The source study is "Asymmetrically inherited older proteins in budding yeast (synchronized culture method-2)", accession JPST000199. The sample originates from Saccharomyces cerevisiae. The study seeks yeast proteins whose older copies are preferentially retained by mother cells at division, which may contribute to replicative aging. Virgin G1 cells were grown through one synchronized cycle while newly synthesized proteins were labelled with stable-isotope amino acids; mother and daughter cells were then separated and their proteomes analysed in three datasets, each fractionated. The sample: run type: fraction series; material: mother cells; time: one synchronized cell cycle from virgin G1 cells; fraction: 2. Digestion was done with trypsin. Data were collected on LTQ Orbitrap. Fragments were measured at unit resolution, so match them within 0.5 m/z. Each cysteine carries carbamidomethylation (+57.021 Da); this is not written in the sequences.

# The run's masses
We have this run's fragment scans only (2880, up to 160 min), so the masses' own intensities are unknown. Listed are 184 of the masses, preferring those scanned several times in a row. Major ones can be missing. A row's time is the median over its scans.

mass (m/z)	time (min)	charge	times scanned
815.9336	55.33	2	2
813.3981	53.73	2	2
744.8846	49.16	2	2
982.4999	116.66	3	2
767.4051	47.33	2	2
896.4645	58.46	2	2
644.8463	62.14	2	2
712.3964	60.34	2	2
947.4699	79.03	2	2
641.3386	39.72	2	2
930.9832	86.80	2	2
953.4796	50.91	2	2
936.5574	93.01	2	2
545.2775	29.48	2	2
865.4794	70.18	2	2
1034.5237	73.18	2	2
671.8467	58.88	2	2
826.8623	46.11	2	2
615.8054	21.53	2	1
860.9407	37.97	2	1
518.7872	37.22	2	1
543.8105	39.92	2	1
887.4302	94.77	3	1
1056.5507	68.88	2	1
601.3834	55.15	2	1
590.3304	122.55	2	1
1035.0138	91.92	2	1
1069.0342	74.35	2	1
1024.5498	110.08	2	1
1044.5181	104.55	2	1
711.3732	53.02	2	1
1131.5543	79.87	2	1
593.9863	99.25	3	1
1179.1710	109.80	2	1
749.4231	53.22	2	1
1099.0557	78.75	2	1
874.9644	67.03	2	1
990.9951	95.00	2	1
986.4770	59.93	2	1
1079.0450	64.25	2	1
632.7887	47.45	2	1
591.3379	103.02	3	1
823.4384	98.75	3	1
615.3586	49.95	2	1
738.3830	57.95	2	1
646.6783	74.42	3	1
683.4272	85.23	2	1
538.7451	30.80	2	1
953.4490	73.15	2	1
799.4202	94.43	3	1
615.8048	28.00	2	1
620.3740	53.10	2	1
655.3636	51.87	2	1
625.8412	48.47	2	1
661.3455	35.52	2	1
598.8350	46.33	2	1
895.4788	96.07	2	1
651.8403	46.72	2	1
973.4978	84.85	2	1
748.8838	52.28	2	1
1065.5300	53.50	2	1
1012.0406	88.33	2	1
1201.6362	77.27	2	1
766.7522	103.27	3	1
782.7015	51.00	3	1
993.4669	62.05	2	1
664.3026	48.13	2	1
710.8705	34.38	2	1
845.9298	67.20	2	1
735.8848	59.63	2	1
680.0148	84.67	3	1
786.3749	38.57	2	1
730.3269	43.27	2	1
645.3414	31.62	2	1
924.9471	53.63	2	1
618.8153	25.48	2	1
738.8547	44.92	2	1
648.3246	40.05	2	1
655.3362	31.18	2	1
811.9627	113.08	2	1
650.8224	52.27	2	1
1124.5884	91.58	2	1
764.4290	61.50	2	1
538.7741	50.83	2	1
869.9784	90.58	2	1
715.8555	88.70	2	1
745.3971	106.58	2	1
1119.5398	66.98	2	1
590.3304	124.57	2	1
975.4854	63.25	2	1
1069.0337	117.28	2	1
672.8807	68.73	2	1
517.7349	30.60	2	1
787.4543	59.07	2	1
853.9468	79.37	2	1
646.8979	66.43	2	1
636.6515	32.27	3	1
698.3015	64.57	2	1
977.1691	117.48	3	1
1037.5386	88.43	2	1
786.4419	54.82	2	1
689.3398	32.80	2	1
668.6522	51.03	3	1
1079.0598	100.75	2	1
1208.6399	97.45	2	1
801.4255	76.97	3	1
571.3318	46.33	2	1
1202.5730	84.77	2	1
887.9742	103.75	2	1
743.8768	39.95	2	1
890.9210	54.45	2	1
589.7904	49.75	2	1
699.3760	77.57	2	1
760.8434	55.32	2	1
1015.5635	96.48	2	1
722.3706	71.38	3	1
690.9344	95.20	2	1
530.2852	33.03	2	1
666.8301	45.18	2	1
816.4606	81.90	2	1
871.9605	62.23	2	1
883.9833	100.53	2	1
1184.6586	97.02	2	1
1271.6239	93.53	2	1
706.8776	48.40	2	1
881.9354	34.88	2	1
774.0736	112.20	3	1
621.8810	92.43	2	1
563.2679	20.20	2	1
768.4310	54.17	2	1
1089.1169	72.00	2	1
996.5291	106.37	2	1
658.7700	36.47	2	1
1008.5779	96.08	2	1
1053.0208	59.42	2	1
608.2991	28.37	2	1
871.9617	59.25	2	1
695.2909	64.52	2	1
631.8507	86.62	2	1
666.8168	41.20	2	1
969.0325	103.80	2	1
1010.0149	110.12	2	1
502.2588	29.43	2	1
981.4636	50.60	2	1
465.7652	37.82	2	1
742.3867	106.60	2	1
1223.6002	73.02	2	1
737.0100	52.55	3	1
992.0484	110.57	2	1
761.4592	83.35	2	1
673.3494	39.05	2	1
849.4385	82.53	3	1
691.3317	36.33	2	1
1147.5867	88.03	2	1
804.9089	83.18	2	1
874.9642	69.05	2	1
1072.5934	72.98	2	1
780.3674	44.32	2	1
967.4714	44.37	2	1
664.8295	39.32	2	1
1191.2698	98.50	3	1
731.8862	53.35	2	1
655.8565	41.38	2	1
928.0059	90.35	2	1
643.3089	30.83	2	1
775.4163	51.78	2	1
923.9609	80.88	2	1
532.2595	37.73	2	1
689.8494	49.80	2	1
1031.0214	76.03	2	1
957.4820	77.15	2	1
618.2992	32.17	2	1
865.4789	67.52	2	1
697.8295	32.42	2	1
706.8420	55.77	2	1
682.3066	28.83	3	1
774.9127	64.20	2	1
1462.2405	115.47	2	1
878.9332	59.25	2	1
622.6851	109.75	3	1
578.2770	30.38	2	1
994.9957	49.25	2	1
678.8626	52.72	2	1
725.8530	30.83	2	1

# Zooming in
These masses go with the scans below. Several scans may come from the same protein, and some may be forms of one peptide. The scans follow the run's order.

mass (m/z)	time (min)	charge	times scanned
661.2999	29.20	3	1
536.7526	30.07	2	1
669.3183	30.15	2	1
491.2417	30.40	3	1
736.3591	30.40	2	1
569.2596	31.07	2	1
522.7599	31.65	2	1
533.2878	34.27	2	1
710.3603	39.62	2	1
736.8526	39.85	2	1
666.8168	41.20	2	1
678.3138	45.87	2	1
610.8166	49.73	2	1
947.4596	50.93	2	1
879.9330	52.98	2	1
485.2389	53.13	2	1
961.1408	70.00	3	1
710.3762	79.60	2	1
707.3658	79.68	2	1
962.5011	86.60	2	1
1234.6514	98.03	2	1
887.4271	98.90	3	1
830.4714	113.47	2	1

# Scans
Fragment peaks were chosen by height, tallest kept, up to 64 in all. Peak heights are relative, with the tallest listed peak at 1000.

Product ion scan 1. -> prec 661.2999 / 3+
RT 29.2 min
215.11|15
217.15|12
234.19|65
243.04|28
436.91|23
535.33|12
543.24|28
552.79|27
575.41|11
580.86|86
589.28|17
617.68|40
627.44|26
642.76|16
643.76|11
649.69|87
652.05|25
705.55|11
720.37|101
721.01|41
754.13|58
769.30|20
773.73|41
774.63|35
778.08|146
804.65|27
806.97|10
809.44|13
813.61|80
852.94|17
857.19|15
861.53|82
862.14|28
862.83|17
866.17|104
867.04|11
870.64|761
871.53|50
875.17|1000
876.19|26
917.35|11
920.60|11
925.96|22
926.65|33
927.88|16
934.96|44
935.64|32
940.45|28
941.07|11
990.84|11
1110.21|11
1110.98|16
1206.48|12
Ion assignments:
y_2 +SK 234.19
y_8^2 436.91
y_11^2 +HED 627.44
y_13^2 +GE 720.37
y_14^2 +D 778.08
y_15^2 +A 813.61
y_16^2 +N 870.64
y_16^3 580.86
y_17^2 +E 934.96
b_2 +IE 243.04
b_5 +NAD 543.24
b_14^2 773.73
b_16^2 +SD 875.17
y_16-H2O^2 861.53
y_17-H2O^2 925.96
b_8 or b_16-H2O^2 866.17
Top hit: IENADGEHEDVTHVSDSK, 0.99
Source protein: MAP kinase kinase kinase SSK2 (SSK2, P53599)

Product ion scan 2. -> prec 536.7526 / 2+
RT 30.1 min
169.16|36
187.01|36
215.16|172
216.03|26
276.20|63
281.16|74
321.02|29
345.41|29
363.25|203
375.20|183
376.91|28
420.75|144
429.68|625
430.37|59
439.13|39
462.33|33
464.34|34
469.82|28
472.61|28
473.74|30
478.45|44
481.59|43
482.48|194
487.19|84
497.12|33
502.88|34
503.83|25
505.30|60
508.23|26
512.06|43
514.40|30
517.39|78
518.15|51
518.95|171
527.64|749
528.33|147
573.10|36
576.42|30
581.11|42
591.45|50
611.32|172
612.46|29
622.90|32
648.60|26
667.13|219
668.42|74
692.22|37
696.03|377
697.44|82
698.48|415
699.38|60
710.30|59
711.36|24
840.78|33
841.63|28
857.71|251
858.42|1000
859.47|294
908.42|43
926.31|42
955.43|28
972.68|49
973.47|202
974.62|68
Ion assignments:
y_4 482.48
y_5 +E 611.32
y_6 +S 698.48
y_7 +C 858.42
y_7^2 429.68
y_8 +D 973.47
y_8^2 487.19
b_2 +VD 215.16
b_3 +C 375.20
b_4 +S 462.33
y_4-H2O 464.34
y_7-H2O^2 420.75
y_8-H2O 955.43
prec-H2O^2 527.64
y_5 isotope 612.46
y_6 isotope 699.38
y_7 isotope 859.47
y_8 isotope 974.62
Top hit: VDCSELSEK[Label:13C(6)], 0.99
Source protein: Heat shock protein 104 (HSP104, P31539)

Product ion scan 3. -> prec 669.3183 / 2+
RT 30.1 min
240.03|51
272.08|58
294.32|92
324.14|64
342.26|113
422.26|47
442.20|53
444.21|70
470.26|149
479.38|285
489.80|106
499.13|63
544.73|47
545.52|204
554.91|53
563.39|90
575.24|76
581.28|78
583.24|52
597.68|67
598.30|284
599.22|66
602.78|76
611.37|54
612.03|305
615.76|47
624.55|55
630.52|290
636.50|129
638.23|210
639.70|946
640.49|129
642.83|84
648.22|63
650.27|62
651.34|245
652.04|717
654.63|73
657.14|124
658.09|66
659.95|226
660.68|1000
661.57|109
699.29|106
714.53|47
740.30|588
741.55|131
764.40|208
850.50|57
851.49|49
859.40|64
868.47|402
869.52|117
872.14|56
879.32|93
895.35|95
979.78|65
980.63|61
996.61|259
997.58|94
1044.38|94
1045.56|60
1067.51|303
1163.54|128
Ion assignments:
y_2 +LR[Label:13C(6)] 294.32
y_3 +Q 422.26
y_4 +G 479.38
y_6 +TC 740.30
y_7 +Q 868.47
y_8 +Q 996.61
y_9^2 +E 563.39
y_10^2 +P 612.03
b_3 +DPE 342.26
b_4 +Q 470.26
b_5 +Q 598.30
b_6 +T 699.29
b_7 +C 859.40
b_9 +GQ 1044.38
y_7-H2O 850.50
y_8-H2O^2 489.80
b_3-H2O 324.14
b_5-NH3 581.28
a_4 442.20
prec-H2O^2 660.68
b_5 isotope 599.22
y_7 isotope 869.52
y_8 isotope 997.58
b_9 isotope 1045.56
Top hit: DPEQQTCGQLR[Label:13C(6)], 0.99
Source protein: Cell division control protein 1 (CDC1, P40986)

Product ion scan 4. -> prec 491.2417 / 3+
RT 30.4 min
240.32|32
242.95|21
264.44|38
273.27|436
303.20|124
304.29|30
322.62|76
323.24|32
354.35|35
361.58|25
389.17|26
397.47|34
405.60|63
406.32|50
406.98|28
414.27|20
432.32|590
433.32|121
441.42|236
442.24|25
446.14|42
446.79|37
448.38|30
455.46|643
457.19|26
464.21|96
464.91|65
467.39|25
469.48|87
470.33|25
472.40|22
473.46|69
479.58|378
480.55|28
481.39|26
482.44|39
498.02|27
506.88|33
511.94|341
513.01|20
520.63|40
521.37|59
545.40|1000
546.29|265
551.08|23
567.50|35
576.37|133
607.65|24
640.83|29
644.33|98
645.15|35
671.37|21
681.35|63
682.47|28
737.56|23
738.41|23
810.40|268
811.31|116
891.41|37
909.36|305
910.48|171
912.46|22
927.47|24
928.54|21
Ion assignments:
y_2 +QR 303.20
y_3 +E 432.32
y_4 +I 545.40
y_4^2 273.27
y_5 +V 644.33
b_4 469.48
b_8 927.47
b_8^2 464.21
b_7-H2O 810.40
b_8-H2O^2 455.46
b_9-H2O^2 511.94
b_10-H2O^2 576.37
a_4 441.42
y_3 isotope 433.32
b_4 isotope 470.33
y_4 isotope 546.29
y_5 isotope 645.15
b_7-H2O isotope 811.31
Top hit: EKNPDDEVIEQR, 0.99
Source protein: Peptidyl-prolyl cis-trans isomerase CYP7 (CPR7, P47103)

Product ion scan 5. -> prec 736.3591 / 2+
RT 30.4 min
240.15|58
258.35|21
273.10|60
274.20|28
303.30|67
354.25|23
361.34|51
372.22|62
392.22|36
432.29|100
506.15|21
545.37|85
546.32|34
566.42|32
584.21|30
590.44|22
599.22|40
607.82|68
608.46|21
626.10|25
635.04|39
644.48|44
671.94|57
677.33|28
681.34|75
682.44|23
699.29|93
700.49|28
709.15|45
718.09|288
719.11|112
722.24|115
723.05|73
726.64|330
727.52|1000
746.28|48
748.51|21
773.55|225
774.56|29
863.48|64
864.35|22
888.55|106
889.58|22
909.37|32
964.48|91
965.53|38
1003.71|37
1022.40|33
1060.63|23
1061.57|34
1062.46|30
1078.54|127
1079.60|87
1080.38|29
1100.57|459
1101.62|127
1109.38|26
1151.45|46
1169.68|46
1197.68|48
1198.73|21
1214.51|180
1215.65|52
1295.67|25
Same neutral mass as scan 4, in a different charge state and at about the same time. Recurring here: that scan's y_2, y_3, y_4 and y_5.
Ion assignments:
y_2 +QR 303.30
y_3 +E 432.29
y_4 +I 545.37
y_5 +V 644.48
y_6 +E 773.55
y_7 +D 888.55
y_9 +PD 1100.57
y_10 +N 1214.51
y_10^2 607.82
y_11^2 +K 671.94
b_2 +EK 258.35
b_3 +N 372.22
b_5 +PD 584.21
b_6 +D 699.29
b_10 1169.68
y_10-NH3 1197.68
b_2-H2O 240.15
b_3-H2O 354.25
b_5-H2O 566.42
b_6-H2O 681.34
b_8-H2O 909.37
b_9-H2O 1022.40
b_10-H2O 1151.45
prec-H2O^2 727.52
y_4 isotope 546.32
b_6 isotope 700.49
y_6 isotope 774.56
y_7 isotope 889.58
y_9 isotope 1101.62
y_10-NH3 isotope 1198.73
y_10 isotope 1215.65
Top hit: EKNPDDEVIEQR, 0.99
Source protein: Peptidyl-prolyl cis-trans isomerase CYP7 (CPR7, P47103)

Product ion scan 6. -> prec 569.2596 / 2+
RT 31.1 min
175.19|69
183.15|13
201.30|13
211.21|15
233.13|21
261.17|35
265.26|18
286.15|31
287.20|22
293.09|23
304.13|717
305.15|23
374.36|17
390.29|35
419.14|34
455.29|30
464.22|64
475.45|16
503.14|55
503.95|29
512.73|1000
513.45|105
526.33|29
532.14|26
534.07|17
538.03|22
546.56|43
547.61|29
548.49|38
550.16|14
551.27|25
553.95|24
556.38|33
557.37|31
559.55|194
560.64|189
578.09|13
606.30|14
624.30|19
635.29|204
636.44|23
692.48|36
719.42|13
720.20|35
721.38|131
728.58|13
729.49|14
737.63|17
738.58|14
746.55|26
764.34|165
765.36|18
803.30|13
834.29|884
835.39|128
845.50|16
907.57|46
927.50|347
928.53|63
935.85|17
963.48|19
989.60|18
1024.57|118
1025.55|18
Ion assignments:
y_1 +R 175.19
y_2 +E 304.13
y_3 +D 419.14
y_5 +SE 635.29
y_6 +E 764.34
y_7 +Y 927.50
y_7^2 464.22
y_8 +P 1024.57
y_8^2 512.73
b_4 503.14
b_7 +SED 834.29
y_2-H2O 286.15
y_5 isotope 636.44
y_6 isotope 765.36
b_7 isotope 835.39
y_7 isotope 928.53
y_8 isotope 1025.55
Top hit: IPYESEDER, 0.99
Source protein: Cytoplasmic 60S subunit biogenesis factor REI1 (REI1, P38344)

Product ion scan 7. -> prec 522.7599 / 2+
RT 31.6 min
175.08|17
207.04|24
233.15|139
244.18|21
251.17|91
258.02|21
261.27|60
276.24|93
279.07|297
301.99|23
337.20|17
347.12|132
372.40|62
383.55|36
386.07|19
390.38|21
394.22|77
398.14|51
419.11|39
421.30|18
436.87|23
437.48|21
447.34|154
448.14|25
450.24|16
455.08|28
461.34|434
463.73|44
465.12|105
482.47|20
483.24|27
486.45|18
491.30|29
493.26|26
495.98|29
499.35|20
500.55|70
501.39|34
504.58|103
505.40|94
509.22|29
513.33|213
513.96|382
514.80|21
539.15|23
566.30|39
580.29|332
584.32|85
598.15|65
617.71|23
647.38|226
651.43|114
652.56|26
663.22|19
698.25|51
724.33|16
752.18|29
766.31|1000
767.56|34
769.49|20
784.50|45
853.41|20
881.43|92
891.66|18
Ion assignments:
y_5 580.29
y_6 +A 651.43
y_7 +D 766.31
y_8 +D 881.43
b_2 +YD 279.07
b_3 +D 394.22
b_4 +A 465.12
a_2 251.17
prec-H2O^2 513.96
y_6 isotope 652.56
Top hit: YDDALNATR[Label:13C(6)], 0.95
Source protein: Heat shock protein 60, mitochondrial (HSP60, P19882)

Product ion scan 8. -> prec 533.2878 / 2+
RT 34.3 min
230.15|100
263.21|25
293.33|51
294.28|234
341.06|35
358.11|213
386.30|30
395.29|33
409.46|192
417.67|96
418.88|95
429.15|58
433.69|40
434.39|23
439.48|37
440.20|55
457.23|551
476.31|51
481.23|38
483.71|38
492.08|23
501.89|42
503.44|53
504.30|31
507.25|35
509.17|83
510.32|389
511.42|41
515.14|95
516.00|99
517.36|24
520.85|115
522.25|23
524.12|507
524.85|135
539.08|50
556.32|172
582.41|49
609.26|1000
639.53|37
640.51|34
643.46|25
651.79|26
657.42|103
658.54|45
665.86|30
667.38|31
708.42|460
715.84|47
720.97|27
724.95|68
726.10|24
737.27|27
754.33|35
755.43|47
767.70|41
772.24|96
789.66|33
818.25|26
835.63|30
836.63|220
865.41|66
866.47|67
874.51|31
Ion assignments:
y_2 +LR[Label:13C(6)] 294.28
y_3 +D 409.46
y_4 +T 510.32
y_5 +V 609.26
y_6 +V 708.42
y_7 +Q 836.63
b_2 +ND 230.15
b_3 +Q 358.11
b_4 +V 457.23
b_5 +V 556.32
b_6 +T 657.42
b_7 +D 772.24
b_3-NH3 341.06
b_4-NH3 440.20
b_7-H2O 754.33
b_7-NH3 755.43
prec-H2O^2 524.12
y_4 isotope 511.42
b_6 isotope 658.54
Top hit: NDQVVTDLR[Label:13C(6)], 0.99
Source protein: Argininosuccinate lyase (ARG4, P04076)

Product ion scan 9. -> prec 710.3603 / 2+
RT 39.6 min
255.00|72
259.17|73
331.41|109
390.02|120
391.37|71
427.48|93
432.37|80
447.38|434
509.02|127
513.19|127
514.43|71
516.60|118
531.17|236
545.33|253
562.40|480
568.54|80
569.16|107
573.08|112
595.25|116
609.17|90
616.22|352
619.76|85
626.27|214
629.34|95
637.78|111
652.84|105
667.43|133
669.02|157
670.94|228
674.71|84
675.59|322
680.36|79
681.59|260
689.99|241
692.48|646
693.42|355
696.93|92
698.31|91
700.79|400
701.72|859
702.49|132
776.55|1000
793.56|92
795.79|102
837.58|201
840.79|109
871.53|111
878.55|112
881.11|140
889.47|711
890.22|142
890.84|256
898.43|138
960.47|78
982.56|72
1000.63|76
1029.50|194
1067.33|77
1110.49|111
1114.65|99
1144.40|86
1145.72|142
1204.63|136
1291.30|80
Ion assignments:
y_4 447.38
y_5 +D 562.40
y_6 +I 675.59
y_7 +T 776.55
y_8 +I 889.47
y_11 +DTV 1204.63
b_3 +TND 331.41
b_4 +T 432.37
b_5 +V 531.17
y_2-NH3 259.17
y_8-H2O 871.53
y_5-NH3 or y_10^2 545.33
prec-H2O^2 701.72
Top hit: TNDTVITIDGNTR, 0.99
Source protein: Transcription initiation factor IIE subunit beta (TFA2, P36145)

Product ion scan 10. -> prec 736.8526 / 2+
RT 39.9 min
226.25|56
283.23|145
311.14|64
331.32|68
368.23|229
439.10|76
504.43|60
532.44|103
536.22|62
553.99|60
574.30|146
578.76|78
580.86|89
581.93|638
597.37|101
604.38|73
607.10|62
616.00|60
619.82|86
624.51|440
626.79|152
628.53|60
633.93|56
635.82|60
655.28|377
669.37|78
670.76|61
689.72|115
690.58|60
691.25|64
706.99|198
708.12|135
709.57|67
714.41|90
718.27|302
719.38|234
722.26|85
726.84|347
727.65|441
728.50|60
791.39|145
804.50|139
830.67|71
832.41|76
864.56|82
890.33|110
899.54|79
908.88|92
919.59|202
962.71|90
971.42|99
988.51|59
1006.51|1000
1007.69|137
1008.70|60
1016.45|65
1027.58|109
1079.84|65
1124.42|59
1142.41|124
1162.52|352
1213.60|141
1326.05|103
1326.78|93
Ion assignments:
y_3 +AIK 331.32
y_5 +KD 574.30
y_7 +DD 804.50
y_8 +D 919.59
y_9 +S 1006.51
y_11 +GV 1162.52
y_11^2 581.93
y_12^2 +F 655.28
b_2 +YF 311.14
b_3 +G 368.23
b_6 +VSD 669.37
b_8 +DD 899.54
b_9 +K 1027.58
b_10 +D 1142.41
b_11 +A 1213.60
b_12 +I 1326.78
y_9-H2O 988.51
b_5-H2O 536.22
b_10-H2O 1124.42
a_2 283.23
prec-H2O^2 727.65
y_9 isotope 1007.69
Top hit: YFGVSDDDKDAIK, 0.99
Source protein: Protein AIR2 (AIR2, Q12476)

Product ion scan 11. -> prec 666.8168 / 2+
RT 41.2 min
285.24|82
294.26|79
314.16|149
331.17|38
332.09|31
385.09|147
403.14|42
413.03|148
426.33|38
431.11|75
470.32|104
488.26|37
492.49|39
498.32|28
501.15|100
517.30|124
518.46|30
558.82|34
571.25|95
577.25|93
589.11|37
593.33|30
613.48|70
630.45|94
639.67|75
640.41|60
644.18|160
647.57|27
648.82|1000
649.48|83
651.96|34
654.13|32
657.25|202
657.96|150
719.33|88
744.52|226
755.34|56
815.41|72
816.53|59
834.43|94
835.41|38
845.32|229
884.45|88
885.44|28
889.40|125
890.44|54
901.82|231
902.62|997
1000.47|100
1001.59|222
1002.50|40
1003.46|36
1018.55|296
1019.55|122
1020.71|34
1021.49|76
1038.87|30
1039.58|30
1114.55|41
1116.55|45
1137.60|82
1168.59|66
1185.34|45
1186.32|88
Ion assignments:
y_5 630.45
y_6 +N 744.52
y_8 +GT 902.62
y_9 +V 1001.59
y_10 +D 1116.55
y_10^2 558.82
b_4 431.11
b_5 +G 488.26
y_5-NH3 613.48
y_8-H2O 884.45
b_3-H2O 314.16
b_6-H2O 571.25
a_4 403.14
y_4 or b_5-H2O 470.32
b_8-H2O or y_7 845.32
prec-H2O^2 657.96
y_9 isotope 1002.50
Top hit: ESDVGTNCGLFK[Label:13C(6)], 0.99
Source protein: T-complex protein 1 subunit gamma (CCT3, P39077)

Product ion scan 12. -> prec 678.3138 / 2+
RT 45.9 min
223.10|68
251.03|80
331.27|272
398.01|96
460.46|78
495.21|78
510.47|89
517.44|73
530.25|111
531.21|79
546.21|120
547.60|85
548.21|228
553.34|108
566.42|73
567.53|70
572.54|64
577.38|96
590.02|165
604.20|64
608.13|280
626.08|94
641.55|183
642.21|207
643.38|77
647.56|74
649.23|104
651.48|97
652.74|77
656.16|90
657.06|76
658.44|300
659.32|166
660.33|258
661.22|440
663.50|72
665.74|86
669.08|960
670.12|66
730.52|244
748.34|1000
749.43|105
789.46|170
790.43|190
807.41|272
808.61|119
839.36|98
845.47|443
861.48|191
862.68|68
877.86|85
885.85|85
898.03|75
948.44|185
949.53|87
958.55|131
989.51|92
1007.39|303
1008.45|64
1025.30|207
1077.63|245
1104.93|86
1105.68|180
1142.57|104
Ion assignments:
y_3 +PSK 331.27
y_4 +W 517.44
y_5 +S 604.20
y_6 +G 661.22
y_7 +S 748.34
y_8 +I 861.48
y_9 +S 948.44
y_10 +E 1077.63
b_4 495.21
b_5 +I 608.13
b_8 +SGS 839.36
b_9 +W 1025.30
b_9-H2O 1007.39
a_2 251.03
prec-H2O^2 669.08
y_7 isotope 749.43
y_8 isotope 862.68
y_9 isotope 949.53
b_9-H2O isotope 1008.45
Top hit: YDESISGSWPSK, 0.99
Source protein: AP-1 accessory protein LAA1 (LAA1, P39526)

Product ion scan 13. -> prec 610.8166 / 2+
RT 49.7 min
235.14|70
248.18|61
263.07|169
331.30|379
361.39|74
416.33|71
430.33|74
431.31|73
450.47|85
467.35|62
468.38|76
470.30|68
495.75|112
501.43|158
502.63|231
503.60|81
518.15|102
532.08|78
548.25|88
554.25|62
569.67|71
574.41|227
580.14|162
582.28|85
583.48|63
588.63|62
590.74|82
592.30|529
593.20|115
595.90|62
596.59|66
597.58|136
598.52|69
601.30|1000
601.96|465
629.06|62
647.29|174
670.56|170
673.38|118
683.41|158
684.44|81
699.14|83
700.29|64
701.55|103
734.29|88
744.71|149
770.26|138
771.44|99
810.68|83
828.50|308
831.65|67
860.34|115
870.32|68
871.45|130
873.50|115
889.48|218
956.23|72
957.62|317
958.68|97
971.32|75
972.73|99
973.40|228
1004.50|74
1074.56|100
Ion assignments:
y_2 +TK 248.18
y_3 +I 361.39
y_5 +NV 574.41
y_6 +V 673.38
y_8 +EA 873.50
y_9 +M 1004.50
b_5 548.25
b_6 +V 647.29
b_8 +NV 860.34
b_9 +I 973.40
b_10 +T 1074.56
prec-H2O^2 601.96
Top hit: DTMEAVNVITK, 0.99
Source protein: Multisubstrate pseudouridine synthase 7 (PUS7, Q08647)

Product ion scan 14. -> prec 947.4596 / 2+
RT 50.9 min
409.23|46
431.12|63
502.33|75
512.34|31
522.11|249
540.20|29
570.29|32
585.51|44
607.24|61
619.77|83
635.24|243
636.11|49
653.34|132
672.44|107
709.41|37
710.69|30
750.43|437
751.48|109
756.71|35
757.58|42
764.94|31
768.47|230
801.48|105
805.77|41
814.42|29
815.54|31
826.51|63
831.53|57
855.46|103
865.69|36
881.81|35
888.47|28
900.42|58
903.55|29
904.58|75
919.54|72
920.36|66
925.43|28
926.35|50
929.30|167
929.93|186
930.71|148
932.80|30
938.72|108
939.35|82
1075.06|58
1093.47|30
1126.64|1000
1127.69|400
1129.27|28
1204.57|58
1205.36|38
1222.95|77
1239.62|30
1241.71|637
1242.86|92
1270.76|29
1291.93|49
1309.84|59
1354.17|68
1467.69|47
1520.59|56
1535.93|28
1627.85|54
Ion assignments:
y_5 585.51
y_6 +S 672.44
y_7 +E 801.48
y_10 +PEV 1126.64
y_11 +D 1241.71
y_14 +CLI 1627.85
y_14^2 814.42
b_4 540.20
b_5 +I 653.34
b_6 +D 768.47
b_9 +PEV 1093.47
b_3-H2O 409.23
b_5-H2O 635.24
b_6-H2O 750.43
b_10-H2O 1204.57
a_4 512.34
prec-H2O^2 938.72
prec-NH3^2 939.35
b_5-H2O isotope 636.11
b_6-H2O isotope 751.48
y_10 isotope 1127.69
y_11 isotope 1242.86
Top hit: EHCLIDPEVESPELAR, 0.99
Source protein: Oxysterol-binding protein homolog 4 (KES1, P35844)

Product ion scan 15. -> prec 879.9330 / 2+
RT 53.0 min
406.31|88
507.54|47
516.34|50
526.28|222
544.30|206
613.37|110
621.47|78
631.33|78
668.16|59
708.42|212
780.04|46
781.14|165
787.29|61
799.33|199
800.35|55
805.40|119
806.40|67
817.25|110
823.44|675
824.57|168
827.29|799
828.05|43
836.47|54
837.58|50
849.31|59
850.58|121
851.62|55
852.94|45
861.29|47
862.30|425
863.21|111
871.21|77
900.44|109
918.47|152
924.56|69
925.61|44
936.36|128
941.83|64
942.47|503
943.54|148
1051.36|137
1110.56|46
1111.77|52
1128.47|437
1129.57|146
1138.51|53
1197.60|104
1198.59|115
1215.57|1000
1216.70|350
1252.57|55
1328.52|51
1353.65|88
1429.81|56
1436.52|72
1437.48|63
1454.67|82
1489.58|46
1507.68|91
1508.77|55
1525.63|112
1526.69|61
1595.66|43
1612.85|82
Ion assignments:
y_9 942.47
y_10 +W 1128.47
y_11 +S 1215.57
y_12 +I 1328.52
y_13 +T 1429.81
y_14^2 +E 780.04
b_5 544.30
b_6 +S 631.33
b_7 +W 817.25
y_8-H2O^2 406.31
y_9-H2O 924.56
y_10-H2O 1110.56
y_11-H2O 1197.60
y_11-NH3 1198.59
b_5-H2O 526.28
b_6-H2O 613.37
b_7-H2O 799.33
a_5 516.34
b_7-H2O isotope 800.35
y_9-H2O isotope 925.61
y_9 isotope 943.54
y_10 isotope 1129.57
y_11 isotope 1216.70
Top hit: AEETISWLDSNTTASK[Label:13C(6)], 0.90
Source protein: Heat shock protein SSA1 (SSA1, P10591)

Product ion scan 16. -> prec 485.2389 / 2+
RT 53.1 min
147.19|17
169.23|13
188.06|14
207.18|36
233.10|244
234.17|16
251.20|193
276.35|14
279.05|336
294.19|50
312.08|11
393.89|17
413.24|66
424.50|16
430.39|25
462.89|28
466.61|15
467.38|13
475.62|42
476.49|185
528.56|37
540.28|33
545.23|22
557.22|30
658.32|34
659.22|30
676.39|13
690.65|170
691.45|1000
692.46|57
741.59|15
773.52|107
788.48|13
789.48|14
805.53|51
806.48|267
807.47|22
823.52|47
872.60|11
Ion assignments:
y_3 +LFK[Label:13C(6)] 413.24
y_5 +YD 691.45
y_6 +D 806.48
b_2 +YD 279.05
b_4 +YD 557.22
a_2 251.20
prec-H2O^2 476.49
y_5 isotope 692.46
y_6 isotope 807.47
Top hit: YDYDLFK[Label:13C(6)], 0.99
Source protein: Heat shock protein 104 (HSP104, P31539)

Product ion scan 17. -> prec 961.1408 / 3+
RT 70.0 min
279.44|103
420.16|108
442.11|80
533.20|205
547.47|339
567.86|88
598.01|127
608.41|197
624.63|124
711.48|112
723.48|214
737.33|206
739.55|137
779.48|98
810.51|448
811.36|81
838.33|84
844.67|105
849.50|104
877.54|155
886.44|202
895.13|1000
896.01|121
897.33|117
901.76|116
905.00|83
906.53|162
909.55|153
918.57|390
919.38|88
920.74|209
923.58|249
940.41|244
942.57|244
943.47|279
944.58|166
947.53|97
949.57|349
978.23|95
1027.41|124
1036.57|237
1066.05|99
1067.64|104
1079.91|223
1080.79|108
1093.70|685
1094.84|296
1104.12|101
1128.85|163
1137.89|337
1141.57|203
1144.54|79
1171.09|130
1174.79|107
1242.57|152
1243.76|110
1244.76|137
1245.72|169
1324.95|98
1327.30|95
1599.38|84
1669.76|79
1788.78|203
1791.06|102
Ion assignments:
y_9 1036.57
y_10 +G 1093.70
y_10^2 547.47
b_16 1788.78
b_16^2 895.13
y_8 or b_17^2 923.58
y_10 isotope 1094.84
Top hit: AFQQEGGDAWQQLLTDGLHFSGKGYK, 0.60; alternatively another sequence or form, 0.40
Source protein: Isoamyl acetate-hydrolyzing esterase (IAH1, P41734), if the peptide is right

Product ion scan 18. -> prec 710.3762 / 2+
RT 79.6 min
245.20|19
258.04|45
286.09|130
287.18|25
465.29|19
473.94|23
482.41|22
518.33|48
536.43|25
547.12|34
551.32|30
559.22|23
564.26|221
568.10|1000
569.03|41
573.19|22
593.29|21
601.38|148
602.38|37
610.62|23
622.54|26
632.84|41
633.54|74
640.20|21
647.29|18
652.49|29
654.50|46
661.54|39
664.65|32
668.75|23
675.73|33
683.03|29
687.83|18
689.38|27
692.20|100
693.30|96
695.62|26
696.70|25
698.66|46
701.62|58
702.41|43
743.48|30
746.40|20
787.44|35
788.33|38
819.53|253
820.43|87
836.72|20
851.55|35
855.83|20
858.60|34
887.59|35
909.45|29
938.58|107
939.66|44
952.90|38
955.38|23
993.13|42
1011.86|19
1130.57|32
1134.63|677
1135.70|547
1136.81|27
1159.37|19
Ion assignments: no ion series assigned
Top hit: no confident match

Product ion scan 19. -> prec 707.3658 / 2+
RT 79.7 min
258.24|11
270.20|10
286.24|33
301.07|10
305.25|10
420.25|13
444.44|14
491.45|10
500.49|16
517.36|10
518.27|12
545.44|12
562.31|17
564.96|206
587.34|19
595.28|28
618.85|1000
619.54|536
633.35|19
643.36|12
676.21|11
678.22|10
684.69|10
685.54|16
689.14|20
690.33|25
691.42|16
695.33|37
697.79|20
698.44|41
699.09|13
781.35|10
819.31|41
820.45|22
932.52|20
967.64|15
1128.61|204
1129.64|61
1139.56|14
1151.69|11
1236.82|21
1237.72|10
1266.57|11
Ion assignments:
y_4 518.27
y_6 +WD 819.31
y_9 +PVL 1128.61
y_9^2 564.96
b_2 +VW 286.24
b_5 +PVL 595.28
prec-H2O^2 698.44
y_6 isotope 820.45
y_9 isotope 1129.64
Top hit: VWPVLWDEVDR, 0.99
Source protein: D-arabinose dehydrogenase [NAD(P)+] heavy chain (ARA1, P38115)

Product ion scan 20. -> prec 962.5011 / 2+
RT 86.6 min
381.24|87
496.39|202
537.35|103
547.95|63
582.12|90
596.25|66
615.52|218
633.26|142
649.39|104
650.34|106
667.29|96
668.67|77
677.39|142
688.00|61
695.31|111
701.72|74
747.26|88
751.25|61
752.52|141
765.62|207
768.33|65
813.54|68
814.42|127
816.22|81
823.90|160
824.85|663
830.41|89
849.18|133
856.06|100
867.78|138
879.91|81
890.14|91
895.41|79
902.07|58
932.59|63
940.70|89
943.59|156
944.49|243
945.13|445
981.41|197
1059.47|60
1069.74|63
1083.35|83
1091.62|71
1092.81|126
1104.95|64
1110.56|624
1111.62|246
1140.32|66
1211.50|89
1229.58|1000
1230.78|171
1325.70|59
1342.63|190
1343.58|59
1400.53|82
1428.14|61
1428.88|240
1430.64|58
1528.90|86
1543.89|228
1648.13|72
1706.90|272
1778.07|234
Ion assignments:
y_12 1229.58
y_12^2 615.52
y_13 +L 1342.63
b_5 582.12
b_6 +L 695.31
b_10 1092.81
b_12^2 +NE 668.67
b_16 1706.90
b_17 +A 1778.07
y_8-H2O 814.42
y_13-NH3 1325.70
b_6-H2O 677.39
a_6 667.29
y_12 isotope 1230.78
y_13 isotope 1343.58
Top hit: EDLHSLVNIANENVASAK, 0.45; alternatively another sequence or form, 0.55
Source protein: Large ribosomal subunit protein mL57 (MRPL15, P36523), if the peptide is right

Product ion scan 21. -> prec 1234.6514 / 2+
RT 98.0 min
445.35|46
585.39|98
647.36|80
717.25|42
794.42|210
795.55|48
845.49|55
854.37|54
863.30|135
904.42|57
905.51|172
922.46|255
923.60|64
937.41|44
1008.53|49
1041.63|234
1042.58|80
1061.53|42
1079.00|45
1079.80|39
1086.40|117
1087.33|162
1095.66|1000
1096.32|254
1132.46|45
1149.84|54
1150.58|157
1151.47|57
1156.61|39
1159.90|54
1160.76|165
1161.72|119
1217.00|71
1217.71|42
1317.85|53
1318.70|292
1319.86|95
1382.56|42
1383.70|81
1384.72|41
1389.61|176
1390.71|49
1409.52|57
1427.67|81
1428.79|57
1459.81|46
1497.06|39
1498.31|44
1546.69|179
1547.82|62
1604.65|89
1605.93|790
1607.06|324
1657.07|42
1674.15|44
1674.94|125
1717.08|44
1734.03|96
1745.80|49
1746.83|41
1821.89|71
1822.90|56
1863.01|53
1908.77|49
Ion assignments: no ion series assigned
Top hit: none found

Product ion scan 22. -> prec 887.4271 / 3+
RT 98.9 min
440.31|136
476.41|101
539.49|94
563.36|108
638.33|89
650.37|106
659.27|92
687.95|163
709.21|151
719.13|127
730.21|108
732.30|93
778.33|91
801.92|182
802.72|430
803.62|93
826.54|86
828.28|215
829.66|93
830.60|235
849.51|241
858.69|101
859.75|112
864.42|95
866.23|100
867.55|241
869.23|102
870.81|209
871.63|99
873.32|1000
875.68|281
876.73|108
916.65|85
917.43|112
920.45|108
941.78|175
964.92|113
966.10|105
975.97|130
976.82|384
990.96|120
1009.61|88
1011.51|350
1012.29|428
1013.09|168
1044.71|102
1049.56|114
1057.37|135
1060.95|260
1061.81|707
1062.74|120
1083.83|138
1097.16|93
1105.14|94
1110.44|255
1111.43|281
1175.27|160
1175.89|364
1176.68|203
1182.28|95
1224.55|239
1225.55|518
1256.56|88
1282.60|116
Ion assignments:
y_9^2 476.41
y_15^2 778.33
y_17^2 +AN 870.81
y_19^2 +ST 964.92
b_6 732.30
b_8 +ST 920.45
Top hit: LRIFDSSTANNTTSNSASSSRSNSR, 0.60; alternatively another sequence or form, 0.40
Source protein: Kinesin-like protein CIN8 (CIN8, P27895), if the peptide is right

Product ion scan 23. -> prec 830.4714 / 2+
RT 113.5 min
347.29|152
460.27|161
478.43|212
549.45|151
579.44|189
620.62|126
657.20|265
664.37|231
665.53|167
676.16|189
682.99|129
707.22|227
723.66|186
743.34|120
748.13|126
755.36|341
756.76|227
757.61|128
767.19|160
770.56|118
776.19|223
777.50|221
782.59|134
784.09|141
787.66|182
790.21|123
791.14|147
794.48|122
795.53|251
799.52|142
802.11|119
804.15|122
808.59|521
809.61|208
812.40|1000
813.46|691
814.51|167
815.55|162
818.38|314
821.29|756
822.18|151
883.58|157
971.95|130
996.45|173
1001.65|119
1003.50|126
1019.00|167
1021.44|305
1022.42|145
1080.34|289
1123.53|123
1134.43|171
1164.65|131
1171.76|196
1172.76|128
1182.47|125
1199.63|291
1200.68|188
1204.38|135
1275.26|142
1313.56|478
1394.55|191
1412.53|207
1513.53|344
Ion assignments:
y_3 +VTK 347.29
y_4 +M 478.43
y_5 +A 549.45
y_6 +D 664.37
y_7 +L 777.50
y_9 +DE 1021.44
y_10 +L 1134.43
y_13^2 +VVL 723.66
b_8 883.58
b_9 +L 996.45
b_11 +DA 1182.47
b_12 +M 1313.56
b_14 +VT 1513.53
y_4-H2O 460.27
y_9-H2O 1003.50
b_11-H2O 1164.65
prec-H2O^2 821.29
y_9 isotope 1022.42
Top hit: TIVVLLDELDAMVTK, 0.99
Source protein: Origin recognition complex subunit 1 (ORC1, P54784)

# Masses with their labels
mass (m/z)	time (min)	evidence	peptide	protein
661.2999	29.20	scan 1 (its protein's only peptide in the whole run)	IENADGEHEDVTHVSDSK	SSK2 (rests on one peptide)
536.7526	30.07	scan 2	VDCSELSEK[Label:13C(6)]	HSP104
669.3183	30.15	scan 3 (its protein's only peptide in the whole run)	DPEQQTCGQLR[Label:13C(6)]	CDC1 (rests on one peptide)
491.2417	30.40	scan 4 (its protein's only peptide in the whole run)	EKNPDDEVIEQR	CPR7 (rests on one peptide)
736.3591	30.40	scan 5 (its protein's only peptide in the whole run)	EKNPDDEVIEQR	CPR7 (rests on one peptide)
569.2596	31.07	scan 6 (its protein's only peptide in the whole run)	IPYESEDER	REI1 (rests on one peptide)
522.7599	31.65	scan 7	YDDALNATR[Label:13C(6)]	HSP60
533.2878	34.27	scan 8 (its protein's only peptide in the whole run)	NDQVVTDLR[Label:13C(6)]	ARG4 (rests on one peptide)
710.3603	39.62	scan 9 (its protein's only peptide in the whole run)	TNDTVITIDGNTR	TFA2 (rests on one peptide)
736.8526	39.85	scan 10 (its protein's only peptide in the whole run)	YFGVSDDDKDAIK	AIR2 (rests on one peptide)
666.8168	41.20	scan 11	ESDVGTNCGLFK[Label:13C(6)]	CCT3
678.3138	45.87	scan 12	YDESISGSWPSK	LAA1
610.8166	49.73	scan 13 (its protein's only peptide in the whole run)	DTMEAVNVITK	PUS7 (rests on one peptide)
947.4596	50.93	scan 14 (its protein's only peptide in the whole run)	EHCLIDPEVESPELAR	KES1 (rests on one peptide)
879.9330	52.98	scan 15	AEETISWLDSNTTASK[Label:13C(6)]	SSA1
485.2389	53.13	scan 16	YDYDLFK[Label:13C(6)]	HSP104
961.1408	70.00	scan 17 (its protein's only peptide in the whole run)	AFQQEGGDAWQQLLTDGLHFSGKGYK (uncertain)	IAH1, if the peptide is right (rests on one peptide)
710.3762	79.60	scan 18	unlabelled	-
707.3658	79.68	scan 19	VWPVLWDEVDR	ARA1
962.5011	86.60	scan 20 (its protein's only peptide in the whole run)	EDLHSLVNIANENVASAK (only a guess)	MRPL15, if the peptide is right (rests on one peptide)
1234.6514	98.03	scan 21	unlabelled	-
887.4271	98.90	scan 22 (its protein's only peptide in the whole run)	LRIFDSSTANNTTSNSASSSRSNSR (uncertain)	CIN8, if the peptide is right (rests on one peptide)
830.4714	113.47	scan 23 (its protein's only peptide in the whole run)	TIVVLLDELDAMVTK	ORC1 (rests on one peptide)

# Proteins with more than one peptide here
- Scans 2 and 16: 2 peptides of Heat shock protein 104 (HSP104, P31539). These scans cover residues 60-66 and 641-649 of its 908 residues.